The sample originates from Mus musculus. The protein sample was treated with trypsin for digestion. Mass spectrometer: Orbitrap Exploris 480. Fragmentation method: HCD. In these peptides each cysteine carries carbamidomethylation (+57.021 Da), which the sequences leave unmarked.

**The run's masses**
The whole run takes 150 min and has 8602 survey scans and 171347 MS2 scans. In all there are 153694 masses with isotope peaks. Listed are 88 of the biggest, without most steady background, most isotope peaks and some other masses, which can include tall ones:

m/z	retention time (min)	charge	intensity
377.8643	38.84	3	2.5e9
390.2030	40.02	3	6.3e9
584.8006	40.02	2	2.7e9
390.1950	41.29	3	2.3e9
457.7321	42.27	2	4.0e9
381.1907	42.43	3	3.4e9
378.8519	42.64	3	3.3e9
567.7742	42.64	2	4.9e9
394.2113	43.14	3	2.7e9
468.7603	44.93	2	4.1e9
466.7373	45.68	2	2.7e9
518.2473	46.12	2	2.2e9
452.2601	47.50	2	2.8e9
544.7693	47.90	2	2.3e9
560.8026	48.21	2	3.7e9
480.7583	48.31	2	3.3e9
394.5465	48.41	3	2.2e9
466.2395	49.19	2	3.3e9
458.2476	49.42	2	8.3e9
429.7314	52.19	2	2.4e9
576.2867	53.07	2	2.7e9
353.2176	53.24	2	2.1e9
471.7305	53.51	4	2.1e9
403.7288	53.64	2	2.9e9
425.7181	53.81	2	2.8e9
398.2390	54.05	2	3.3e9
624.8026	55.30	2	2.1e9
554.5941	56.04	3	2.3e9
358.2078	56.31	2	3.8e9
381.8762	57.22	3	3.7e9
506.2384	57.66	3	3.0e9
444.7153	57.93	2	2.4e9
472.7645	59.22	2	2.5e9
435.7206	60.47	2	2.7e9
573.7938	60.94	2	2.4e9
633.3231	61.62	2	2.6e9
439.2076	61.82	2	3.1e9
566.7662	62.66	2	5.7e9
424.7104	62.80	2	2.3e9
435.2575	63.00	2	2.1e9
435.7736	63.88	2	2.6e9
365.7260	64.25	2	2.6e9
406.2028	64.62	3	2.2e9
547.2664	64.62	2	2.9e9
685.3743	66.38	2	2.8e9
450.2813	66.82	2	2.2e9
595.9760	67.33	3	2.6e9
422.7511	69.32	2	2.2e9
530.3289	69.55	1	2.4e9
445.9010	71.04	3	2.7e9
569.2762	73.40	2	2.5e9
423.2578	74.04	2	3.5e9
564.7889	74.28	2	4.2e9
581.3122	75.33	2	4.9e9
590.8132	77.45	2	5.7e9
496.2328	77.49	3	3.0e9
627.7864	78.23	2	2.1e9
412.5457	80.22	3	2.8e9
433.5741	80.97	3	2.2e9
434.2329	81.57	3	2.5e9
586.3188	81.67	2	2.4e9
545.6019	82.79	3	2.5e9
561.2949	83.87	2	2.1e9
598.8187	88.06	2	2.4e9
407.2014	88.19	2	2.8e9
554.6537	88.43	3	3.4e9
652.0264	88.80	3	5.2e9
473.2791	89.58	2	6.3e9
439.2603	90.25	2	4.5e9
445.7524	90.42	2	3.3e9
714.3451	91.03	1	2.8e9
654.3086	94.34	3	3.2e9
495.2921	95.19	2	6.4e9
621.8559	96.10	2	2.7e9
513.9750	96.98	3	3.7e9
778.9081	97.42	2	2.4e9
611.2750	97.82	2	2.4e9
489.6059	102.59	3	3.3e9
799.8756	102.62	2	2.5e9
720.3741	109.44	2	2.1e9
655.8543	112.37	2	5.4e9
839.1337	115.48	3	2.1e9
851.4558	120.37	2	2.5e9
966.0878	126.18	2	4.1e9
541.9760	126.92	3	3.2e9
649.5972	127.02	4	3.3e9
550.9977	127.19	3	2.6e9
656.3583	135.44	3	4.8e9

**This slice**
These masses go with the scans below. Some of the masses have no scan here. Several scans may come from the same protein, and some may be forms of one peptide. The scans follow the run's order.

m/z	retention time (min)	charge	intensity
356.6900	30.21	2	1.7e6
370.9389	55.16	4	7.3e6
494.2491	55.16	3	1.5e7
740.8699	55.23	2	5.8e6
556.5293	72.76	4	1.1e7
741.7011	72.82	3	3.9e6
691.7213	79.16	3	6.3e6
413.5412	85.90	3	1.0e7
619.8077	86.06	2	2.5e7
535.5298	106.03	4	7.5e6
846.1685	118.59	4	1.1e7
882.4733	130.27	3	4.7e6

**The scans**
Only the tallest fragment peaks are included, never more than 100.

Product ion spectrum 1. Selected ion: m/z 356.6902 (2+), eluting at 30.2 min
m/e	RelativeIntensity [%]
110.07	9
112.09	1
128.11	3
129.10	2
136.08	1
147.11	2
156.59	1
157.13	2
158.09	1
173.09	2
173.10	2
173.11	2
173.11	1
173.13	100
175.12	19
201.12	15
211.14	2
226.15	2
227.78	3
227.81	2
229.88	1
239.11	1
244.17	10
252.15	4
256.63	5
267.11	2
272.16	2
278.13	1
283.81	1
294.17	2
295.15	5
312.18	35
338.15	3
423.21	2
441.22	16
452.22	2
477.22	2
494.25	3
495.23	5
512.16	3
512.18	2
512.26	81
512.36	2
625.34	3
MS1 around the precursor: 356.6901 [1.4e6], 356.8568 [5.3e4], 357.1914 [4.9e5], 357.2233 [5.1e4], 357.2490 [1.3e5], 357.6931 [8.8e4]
Leading candidate: no peptide assigned

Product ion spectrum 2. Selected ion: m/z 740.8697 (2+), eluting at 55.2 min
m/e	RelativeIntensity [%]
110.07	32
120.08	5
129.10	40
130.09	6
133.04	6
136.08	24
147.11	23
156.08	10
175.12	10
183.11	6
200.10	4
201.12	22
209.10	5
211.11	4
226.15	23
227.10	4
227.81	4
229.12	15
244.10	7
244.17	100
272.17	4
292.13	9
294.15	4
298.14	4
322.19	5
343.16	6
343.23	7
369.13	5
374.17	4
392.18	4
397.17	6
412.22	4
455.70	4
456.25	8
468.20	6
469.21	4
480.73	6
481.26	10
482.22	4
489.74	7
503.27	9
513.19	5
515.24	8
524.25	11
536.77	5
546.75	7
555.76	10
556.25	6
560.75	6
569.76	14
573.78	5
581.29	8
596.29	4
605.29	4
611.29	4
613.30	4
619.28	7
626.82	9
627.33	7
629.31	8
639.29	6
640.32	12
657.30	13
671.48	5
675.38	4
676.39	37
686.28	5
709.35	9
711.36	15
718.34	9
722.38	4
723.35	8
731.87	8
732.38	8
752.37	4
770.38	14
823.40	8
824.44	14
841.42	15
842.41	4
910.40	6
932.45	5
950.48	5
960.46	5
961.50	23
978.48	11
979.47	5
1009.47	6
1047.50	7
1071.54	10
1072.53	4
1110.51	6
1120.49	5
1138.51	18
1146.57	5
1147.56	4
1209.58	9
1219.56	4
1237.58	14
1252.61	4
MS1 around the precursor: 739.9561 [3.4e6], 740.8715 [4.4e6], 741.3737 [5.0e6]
Leading candidate: EVYQHLAHCVPK 99%
From: E3 ubiquitin-protein ligase UBR2 (Ubr2, Q6WKZ8)
Annotation:
110.07,immonium H
129.10,y1-H2O
130.09,y1-NH3
133.04,immonium C(cam)
136.08,immonium Y
147.11,y1
201.12,a2
209.10,int. AH
211.11,b2-H2O
226.15,y2-H2O
229.12,b2
244.17,y2
292.13,int. YQ
322.19,int. HLA
343.23,y3
369.13,int. AHC
374.17,b3-H2O
392.18,b3
397.17,int. HCV
468.20,int. AHCV
480.73,b8-H2O²⁺
481.26,y8²⁺
482.22,int. LAHC
489.74,b8²⁺
503.27,y4
536.77,y9-NH3²⁺
560.75,b9-H2O²⁺
569.76,b9²⁺
626.82,y10²⁺
629.31,a5
639.29,b5-H2O
640.32,y5
657.30,b5
711.36,y6
731.87,parent-H2O²⁺
732.38,parent-H2O²⁺+i
752.37,b6-H2O
770.38,b6
823.40,b7-H2O
824.44,y7
841.42,b7
950.48,a8
960.46,b8-H2O
961.50,y8
978.48,b8
1072.53,y9-NH3
1120.49,b9-H2O
1138.51,b9
1209.58,a10
1219.56,b10-H2O
1237.58,b10
1252.61,y10

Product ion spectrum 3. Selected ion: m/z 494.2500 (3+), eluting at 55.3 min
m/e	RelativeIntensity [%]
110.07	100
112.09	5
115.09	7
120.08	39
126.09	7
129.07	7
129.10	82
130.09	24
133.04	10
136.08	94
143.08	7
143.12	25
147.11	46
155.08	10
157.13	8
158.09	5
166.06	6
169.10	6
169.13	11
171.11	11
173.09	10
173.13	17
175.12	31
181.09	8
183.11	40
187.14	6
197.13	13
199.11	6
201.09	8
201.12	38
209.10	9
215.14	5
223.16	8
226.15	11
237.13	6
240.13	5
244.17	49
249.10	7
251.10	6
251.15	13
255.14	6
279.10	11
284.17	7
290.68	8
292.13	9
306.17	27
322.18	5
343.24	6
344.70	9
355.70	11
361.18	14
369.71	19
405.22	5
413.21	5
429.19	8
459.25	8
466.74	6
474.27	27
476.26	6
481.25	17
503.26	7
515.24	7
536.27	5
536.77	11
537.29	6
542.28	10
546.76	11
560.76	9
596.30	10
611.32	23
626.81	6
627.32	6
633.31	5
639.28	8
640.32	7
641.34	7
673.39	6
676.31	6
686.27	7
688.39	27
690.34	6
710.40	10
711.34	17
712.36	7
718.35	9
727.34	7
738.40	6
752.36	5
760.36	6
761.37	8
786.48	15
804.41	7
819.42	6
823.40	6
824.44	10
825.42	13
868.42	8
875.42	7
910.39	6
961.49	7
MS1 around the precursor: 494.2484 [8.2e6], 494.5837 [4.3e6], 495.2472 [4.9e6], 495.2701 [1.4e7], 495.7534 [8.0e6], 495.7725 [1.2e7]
The same neutral mass as scan 2, at another charge and at about the same time. Recurring here: that scan's y3, y4, y5, y6, y7, y8, y8²⁺ and y10²⁺.
Leading candidate: EVYQHLAHCVPK 99%
From: E3 ubiquitin-protein ligase UBR2 (Ubr2, Q6WKZ8)
Annotation:
110.07,immonium H
129.10,y1-H2O
130.09,y1-NH3
133.04,immonium C(cam)
136.08,immonium Y
147.11,y1
201.12,a2
226.15,y2-H2O
244.17,y2
322.18,int. HLA
343.24,y3
429.19,int. YQH
481.25,y8²⁺
503.26,y4
536.77,y9-NH3²⁺
560.76,b9-H2O²⁺
626.81,y10²⁺
639.28,b5-H2O
640.32,y5
711.34,y6
752.36,b6-H2O
823.40,b7-H2O
824.44,y7
961.49,y8

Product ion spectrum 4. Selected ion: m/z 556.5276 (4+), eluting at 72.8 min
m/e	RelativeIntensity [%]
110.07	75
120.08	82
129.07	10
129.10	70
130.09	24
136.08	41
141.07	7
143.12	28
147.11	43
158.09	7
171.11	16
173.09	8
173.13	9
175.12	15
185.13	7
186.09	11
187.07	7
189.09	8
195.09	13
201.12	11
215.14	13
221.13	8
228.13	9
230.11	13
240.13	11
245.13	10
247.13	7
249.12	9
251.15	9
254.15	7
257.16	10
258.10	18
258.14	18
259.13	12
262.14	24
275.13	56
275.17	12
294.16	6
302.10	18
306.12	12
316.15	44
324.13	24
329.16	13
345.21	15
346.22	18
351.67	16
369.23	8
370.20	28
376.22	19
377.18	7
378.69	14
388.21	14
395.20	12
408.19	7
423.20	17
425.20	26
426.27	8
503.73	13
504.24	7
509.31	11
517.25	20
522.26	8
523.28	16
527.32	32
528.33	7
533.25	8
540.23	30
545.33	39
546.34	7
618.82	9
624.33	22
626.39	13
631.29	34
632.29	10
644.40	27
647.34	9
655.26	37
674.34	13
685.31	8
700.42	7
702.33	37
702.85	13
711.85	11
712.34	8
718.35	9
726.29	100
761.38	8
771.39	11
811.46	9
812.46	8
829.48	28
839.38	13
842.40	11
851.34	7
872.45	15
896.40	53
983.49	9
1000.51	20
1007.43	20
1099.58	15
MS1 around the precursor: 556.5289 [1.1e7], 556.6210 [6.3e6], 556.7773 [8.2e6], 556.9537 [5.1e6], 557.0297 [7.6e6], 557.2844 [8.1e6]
Leading candidate: HHLENAVEGHVQTFTFTQK 99%
From: E3 ubiquitin-protein ligase UBR2 (Ubr2, Q6WKZ8)
Annotation:
110.07,immonium H
120.08,immonium F
129.10,y1-H2O
130.09,y1-NH3
147.11,y1
247.13,a2
257.16,y2-H2O
258.14,y2-NH3
259.13,b4²⁺
275.13,b2
275.17,y2
294.16,int. GHV
306.12,int. EGH-H2O
316.15,b5²⁺
324.13,int. EGH
351.67,b6²⁺
370.20,b3-H2O
376.22,y3
388.21,b3
423.20,int. VEGH
517.25,b4
522.26,y18⁴⁺
523.28,y4
618.82,y10²⁺
624.33,y5
631.29,b5
674.34,a6
685.31,b6-NH3
702.33,b6
702.85,y12-H2O²⁺
711.85,y12²⁺
718.35,b13-NH3²⁺
761.38,y13²⁺
771.39,y6
842.40,b15-NH3²⁺
872.45,y7
983.49,y8-NH3
1000.51,y8
1099.58,y9

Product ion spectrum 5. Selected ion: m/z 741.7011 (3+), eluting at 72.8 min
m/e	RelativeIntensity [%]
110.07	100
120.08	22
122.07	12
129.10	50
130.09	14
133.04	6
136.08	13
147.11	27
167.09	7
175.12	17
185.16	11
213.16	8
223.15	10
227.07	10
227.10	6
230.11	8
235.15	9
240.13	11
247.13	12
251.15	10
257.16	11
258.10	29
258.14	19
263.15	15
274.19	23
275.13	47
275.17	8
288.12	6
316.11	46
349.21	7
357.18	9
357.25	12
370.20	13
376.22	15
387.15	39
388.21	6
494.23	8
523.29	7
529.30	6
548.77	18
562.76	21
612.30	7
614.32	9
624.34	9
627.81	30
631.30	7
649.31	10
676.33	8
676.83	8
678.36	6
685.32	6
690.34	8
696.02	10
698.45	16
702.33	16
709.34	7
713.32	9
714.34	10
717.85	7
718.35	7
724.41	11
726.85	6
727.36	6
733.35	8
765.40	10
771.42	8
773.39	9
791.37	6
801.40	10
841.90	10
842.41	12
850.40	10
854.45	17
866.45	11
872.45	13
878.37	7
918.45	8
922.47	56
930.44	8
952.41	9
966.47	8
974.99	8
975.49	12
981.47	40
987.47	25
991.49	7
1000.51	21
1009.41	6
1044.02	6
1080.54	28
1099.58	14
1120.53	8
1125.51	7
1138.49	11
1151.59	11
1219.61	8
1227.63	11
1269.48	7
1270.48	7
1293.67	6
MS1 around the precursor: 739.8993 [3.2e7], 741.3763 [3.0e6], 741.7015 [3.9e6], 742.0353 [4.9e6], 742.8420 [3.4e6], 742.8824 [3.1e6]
The same neutral mass as scan 4, at another charge and at about the same time. The peaks in common include scan 4's y1, y2, y3, y4, y5, y7, y8 and y9.
Leading candidate: HHLENAVEGHVQTFTFTQK 99%
From: E3 ubiquitin-protein ligase UBR2 (Ubr2, Q6WKZ8)
Annotation:
110.07,immonium H
120.08,immonium F
129.10,y1-H2O
130.09,y1-NH3
147.11,y1
223.15,int. HL-CO
230.11,int. QT
247.13,a2
251.15,int. HL
257.16,y2-H2O
258.14,y2-NH3
275.13,b2
275.17,y2
357.18,int. LEN
370.20,b3-H2O
376.22,y3
388.21,b3
494.23,b9²⁺
523.29,y4
562.76,b10²⁺
612.30,b11²⁺
624.34,y5
631.30,b5
676.33,b12²⁺
676.83,b12²⁺+i
696.02,y18³⁺
702.33,b6
717.85,b13-H2O²⁺
718.35,b13-H2O²⁺+i
726.85,b13²⁺
727.36,b13²⁺+i
771.42,y6
791.37,b14-H2O²⁺
801.40,b7
841.90,b15-H2O²⁺
842.41,b15-H2O²⁺+i
872.45,y7
918.45,y16²⁺
930.44,b8
987.47,b9
1000.51,y8
1099.58,y9
1219.61,y10-NH3
1293.67,y11

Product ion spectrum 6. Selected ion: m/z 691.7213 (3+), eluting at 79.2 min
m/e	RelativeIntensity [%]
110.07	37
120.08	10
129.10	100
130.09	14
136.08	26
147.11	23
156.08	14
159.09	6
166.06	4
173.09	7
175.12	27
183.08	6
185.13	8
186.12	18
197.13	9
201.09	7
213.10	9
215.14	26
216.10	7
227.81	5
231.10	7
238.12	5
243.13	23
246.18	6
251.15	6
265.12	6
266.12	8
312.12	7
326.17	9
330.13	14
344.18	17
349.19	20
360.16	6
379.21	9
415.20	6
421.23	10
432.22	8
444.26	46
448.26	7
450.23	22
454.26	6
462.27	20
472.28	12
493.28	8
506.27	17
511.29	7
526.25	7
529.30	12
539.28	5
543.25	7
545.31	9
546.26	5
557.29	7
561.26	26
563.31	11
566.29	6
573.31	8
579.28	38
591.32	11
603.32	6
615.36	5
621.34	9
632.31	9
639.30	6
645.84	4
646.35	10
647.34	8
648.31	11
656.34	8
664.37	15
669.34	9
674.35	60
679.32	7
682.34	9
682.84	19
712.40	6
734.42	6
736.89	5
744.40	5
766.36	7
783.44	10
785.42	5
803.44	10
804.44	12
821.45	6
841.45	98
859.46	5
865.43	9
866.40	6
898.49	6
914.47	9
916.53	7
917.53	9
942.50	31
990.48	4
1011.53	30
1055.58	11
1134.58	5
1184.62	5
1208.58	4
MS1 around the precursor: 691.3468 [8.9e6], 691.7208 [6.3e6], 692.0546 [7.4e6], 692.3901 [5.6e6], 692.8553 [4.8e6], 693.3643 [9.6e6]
Leading candidate: EIIHQLSIKPMAHSELVK 99%
From: E3 ubiquitin-protein ligase UBR2 (Ubr2, Q6WKZ8)
Annotation:
110.07,immonium H
129.10,y1-H2O
130.09,y1-NH3
147.11,y1
215.14,a2
243.13,b2
246.18,y2
493.28,b4
506.27,y9²⁺
603.32,b5-H2O
621.34,b5
712.40,y6
734.42,b6
783.44,y7
803.44,b7-H2O
821.45,b7
859.46,y15²⁺
914.47,y8
916.53,b8-H2O
1011.53,y9

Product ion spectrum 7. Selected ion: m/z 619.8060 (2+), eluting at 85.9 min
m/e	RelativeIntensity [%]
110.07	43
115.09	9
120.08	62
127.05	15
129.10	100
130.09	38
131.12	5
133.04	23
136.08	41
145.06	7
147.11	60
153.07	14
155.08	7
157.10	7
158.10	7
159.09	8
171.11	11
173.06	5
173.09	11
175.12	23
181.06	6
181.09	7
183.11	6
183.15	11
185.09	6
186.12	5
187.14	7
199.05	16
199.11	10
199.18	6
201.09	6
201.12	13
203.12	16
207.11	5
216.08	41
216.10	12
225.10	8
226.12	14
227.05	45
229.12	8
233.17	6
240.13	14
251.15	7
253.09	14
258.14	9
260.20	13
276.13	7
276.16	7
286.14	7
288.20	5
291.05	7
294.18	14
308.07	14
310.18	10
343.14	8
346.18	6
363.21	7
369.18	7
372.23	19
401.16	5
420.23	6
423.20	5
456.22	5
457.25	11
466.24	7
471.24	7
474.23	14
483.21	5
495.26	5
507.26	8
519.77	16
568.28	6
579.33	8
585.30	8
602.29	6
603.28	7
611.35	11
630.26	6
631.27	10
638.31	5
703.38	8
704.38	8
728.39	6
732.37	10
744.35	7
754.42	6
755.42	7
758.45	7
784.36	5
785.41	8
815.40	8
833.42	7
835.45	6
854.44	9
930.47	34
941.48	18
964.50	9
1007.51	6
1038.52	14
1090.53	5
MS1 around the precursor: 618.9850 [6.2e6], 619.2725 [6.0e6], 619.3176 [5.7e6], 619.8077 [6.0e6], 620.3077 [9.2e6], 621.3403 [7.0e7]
Leading candidate: EAPSGWHLWR 90%
From: E3 ubiquitin-protein ligase UBR2 (Ubr2, Q6WKZ8)
Annotation:
110.07,immonium H
159.09,immonium W
173.09,a2
175.12,y1
201.09,b2
471.24,y7²⁺
519.77,y8²⁺
611.35,y4
854.44,y6
941.48,y7
1038.52,y8
Probable second peptide in the scan: CM[+15.9949]PTFQFYK/2 at m/z 619.27, with y1 147.11, b2 308.07, y2 310.18, y3 457.25, y4 585.30, y5 732.37, y6 833.42, y7 930.47

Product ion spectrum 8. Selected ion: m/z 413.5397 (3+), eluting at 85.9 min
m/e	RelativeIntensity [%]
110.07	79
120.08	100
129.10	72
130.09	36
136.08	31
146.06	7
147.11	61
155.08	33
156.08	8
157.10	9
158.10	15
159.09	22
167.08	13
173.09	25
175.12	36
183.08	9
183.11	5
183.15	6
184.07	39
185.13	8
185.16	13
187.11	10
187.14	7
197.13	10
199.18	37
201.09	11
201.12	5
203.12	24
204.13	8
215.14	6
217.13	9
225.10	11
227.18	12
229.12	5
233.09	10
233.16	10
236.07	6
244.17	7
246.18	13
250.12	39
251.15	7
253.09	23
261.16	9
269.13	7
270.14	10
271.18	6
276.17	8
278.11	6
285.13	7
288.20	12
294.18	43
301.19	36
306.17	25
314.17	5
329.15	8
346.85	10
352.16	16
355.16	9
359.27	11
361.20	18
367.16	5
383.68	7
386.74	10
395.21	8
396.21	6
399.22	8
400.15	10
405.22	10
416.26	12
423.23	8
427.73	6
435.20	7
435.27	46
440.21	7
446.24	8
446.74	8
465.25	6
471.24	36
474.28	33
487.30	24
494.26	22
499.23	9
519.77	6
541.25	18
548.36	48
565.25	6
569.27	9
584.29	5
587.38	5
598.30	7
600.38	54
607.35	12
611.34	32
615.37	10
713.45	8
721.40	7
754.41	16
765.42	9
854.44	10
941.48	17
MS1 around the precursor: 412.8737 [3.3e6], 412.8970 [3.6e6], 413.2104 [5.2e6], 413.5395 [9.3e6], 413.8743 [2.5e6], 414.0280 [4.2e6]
The same neutral mass as scan 7, in a different charge state and at about the same time. Shared peaks include scan 7's b2, y1, y4, y6, y7, y7²⁺ and y8²⁺.
Leading candidate: EAPSGWHLWR 99%
From: E3 ubiquitin-protein ligase UBR2 (Ubr2, Q6WKZ8)
Annotation:
110.07,immonium H
159.09,immonium W
173.09,a2
175.12,y1
183.08,b2-H2O
201.09,b2
270.14,a3
306.17,y4²⁺
346.85,y8³⁺
361.20,y2
367.16,b4-H2O
399.22,y5²⁺
427.73,y6²⁺
471.24,y7²⁺
474.28,y3
519.77,y8²⁺
565.25,int. PSGWH
611.34,y4
854.44,y6
941.48,y7

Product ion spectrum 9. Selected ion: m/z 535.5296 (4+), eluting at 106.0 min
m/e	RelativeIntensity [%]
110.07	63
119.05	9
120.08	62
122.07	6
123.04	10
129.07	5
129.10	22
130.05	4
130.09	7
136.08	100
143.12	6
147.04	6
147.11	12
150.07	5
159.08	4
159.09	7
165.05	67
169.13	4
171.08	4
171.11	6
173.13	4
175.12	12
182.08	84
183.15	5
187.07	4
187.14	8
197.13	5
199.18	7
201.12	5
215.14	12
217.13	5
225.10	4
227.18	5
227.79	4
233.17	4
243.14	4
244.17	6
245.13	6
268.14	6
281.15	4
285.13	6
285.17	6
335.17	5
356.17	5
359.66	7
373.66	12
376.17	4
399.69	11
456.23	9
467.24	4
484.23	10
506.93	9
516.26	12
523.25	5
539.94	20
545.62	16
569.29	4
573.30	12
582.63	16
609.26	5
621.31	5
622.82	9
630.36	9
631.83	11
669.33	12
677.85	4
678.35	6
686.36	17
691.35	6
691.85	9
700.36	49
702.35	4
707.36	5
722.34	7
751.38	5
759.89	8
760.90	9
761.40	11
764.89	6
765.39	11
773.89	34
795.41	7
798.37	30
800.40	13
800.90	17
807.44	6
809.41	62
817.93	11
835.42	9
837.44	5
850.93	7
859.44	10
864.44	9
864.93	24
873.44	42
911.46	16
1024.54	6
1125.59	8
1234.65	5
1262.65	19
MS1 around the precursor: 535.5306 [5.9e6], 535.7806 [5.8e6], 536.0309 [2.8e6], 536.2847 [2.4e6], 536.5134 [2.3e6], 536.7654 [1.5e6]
Leading candidate: QRPSAEELLTHHFAQLVY 99%
From: Mitogen-activated protein kinase kinase kinase 3 (Map3k3, Q61084)
Annotation:
110.07,immonium H
120.08,immonium F
136.08,immonium Y
159.08,int. SA
182.08,y1
187.14,int. LT-CO
197.13,int. LT-H2O
199.18,int. LL-CO
215.14,int. LT
227.18,int. LL
243.14,int. EL
268.14,b2-NH3
281.15,y2
285.13,int. HF
285.17,b2
335.17,b6²⁺
356.17,int. HFA
376.17,int. THH
399.69,b7²⁺
456.23,b8²⁺
467.24,b12³⁺
484.23,int. HFAQ
516.26,b13³⁺
523.25,b5-NH3
539.94,b14³⁺
582.63,b15³⁺
622.82,b11-H2O²⁺
631.83,b11²⁺
669.33,b6
691.35,b12-H2O²⁺
691.85,b12-NH3²⁺
700.36,b12²⁺
764.89,b13-H2O²⁺
765.39,b13-NH3²⁺
773.89,b13²⁺
798.37,b7
800.90,b14-NH3²⁺
809.41,b14²⁺
864.44,b15-H2O²⁺
864.93,b15-NH3²⁺
873.44,b15²⁺
911.46,b8
1024.54,b9
1125.59,b10
1234.65,a11
1262.65,b11

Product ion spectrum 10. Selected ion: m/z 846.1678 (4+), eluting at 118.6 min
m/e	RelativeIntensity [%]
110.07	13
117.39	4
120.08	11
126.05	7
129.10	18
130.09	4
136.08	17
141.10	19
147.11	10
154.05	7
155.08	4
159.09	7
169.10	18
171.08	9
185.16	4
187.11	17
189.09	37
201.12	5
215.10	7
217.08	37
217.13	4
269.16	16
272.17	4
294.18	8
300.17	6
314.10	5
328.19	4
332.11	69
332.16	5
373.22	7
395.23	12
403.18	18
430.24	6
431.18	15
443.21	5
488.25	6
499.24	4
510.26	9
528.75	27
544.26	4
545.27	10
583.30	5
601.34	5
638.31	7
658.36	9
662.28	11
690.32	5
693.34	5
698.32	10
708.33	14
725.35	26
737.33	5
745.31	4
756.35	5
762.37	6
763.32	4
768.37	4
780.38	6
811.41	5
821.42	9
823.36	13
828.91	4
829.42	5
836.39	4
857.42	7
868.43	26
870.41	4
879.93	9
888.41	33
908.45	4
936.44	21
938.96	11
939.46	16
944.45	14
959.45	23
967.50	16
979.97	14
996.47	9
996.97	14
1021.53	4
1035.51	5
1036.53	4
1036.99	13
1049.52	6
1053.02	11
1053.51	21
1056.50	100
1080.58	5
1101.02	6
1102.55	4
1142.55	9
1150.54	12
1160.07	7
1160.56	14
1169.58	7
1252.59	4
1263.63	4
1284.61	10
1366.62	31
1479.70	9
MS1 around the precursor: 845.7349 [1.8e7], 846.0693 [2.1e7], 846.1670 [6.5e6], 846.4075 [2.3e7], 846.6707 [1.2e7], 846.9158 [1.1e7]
Leading candidate: LWQQHSITEEIGHAQEANQTLVGIDWQHL 99%
From: E3 ubiquitin-protein ligase UBR2 (Ubr2, Q6WKZ8)
Annotation:
110.07,immonium H
159.09,immonium W
269.16,y2
272.17,a2
300.17,b2
583.30,y4
698.32,y5
762.37,b6-H2O
780.38,b6
811.41,y6
868.43,y7
879.93,b15²⁺
944.45,b16²⁺
967.50,y8
979.97,b17²⁺
1036.99,b18²⁺
1080.58,y9
1101.02,b19²⁺
1142.55,b20-H2O²⁺
1252.59,b10
Probable second peptide in the scan: SEDVLDYGPFKDIPAYSQDTFK/3 at m/z 845.73, with y1 147.11, b2 217.08, y2 294.18, b3 332.11, y3 395.23, b4 431.18, y4 510.26, b5 544.26, y5 638.31, y6 725.35, y7 888.41, y8 959.45, y9 1056.50, y10 1169.58, y11 1284.61, b12 1366.62, b13 1479.70

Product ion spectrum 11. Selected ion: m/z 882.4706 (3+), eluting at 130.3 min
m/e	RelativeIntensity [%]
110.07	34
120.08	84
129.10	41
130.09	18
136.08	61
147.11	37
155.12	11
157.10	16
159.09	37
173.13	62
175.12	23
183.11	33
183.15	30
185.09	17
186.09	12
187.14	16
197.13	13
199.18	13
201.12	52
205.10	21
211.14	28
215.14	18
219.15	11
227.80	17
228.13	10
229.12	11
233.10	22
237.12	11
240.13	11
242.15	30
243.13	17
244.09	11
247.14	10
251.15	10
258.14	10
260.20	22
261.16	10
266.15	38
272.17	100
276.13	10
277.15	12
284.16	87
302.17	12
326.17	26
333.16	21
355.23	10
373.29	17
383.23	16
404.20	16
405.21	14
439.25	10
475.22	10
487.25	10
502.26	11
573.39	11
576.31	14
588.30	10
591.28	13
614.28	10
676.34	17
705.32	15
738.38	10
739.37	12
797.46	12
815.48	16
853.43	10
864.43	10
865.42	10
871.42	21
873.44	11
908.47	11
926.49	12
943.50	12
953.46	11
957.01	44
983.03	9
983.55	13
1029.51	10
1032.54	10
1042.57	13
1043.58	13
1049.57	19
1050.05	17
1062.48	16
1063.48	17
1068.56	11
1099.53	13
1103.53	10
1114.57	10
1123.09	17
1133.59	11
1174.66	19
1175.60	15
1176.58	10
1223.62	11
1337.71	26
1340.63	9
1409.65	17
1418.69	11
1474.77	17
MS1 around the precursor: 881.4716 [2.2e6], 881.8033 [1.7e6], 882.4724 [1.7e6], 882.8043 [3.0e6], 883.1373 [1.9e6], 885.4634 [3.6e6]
Leading candidate: VTTVFGQPLDLHYMNNELSILLK 99%
From: Mitogen-activated protein kinase kinase kinase 3 (Map3k3, Q61084)
Annotation:
110.07,immonium H
120.08,immonium F
129.10,y1-H2O
130.09,y1-NH3
136.08,immonium Y
147.11,y1
173.13,a2
183.11,b2-H2O
187.14,y3²⁺
201.12,b2
260.20,y2
284.16,b3-H2O
302.17,b3
326.17,int. PLD
333.16,int. FGQ
373.29,y3
383.23,b4-H2O
439.25,int. PLDL
573.39,y5
576.31,int. PLDLH
926.49,b9-NH3
957.01,y16²⁺
1049.57,y18²⁺
1114.57,y19-NH3²⁺
1123.09,y19²⁺
1174.66,y10
1337.71,y11
1474.77,y12

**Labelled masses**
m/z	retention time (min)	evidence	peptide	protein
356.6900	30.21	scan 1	unassigned	-
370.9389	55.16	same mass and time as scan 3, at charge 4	EVYQHLAHCVPK	Ubr2
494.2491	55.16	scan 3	EVYQHLAHCVPK	Ubr2
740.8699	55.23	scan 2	EVYQHLAHCVPK	Ubr2
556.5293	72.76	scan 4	HHLENAVEGHVQTFTFTQK	Ubr2
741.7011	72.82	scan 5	HHLENAVEGHVQTFTFTQK	Ubr2
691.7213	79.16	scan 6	EIIHQLSIKPMAHSELVK	Ubr2
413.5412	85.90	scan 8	EAPSGWHLWR	Ubr2
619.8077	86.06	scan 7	EAPSGWHLWR	Ubr2
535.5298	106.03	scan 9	QRPSAEELLTHHFAQLVY	Map3k3
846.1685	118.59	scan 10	LWQQHSITEEIGHAQEANQTLVGIDWQHL	Ubr2
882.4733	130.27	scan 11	VTTVFGQPLDLHYMNNELSILLK	Map3k3

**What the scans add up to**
- Scans 2, 3, 4, 5, 6, 7, 8 and 10: 5 peptides of E3 ubiquitin-protein ligase UBR2 (Ubr2, Q6WKZ8). These scans cover residues 37-48, 781-798, 937-955, 1497-1506 and 1727-1755 of its 1755 residues.
- Scans 9 and 11: 2 peptides of Mitogen-activated protein kinase kinase kinase 3 (Map3k3, Q61084). These scans cover residues 73-95 and 609-626 of its 626 residues.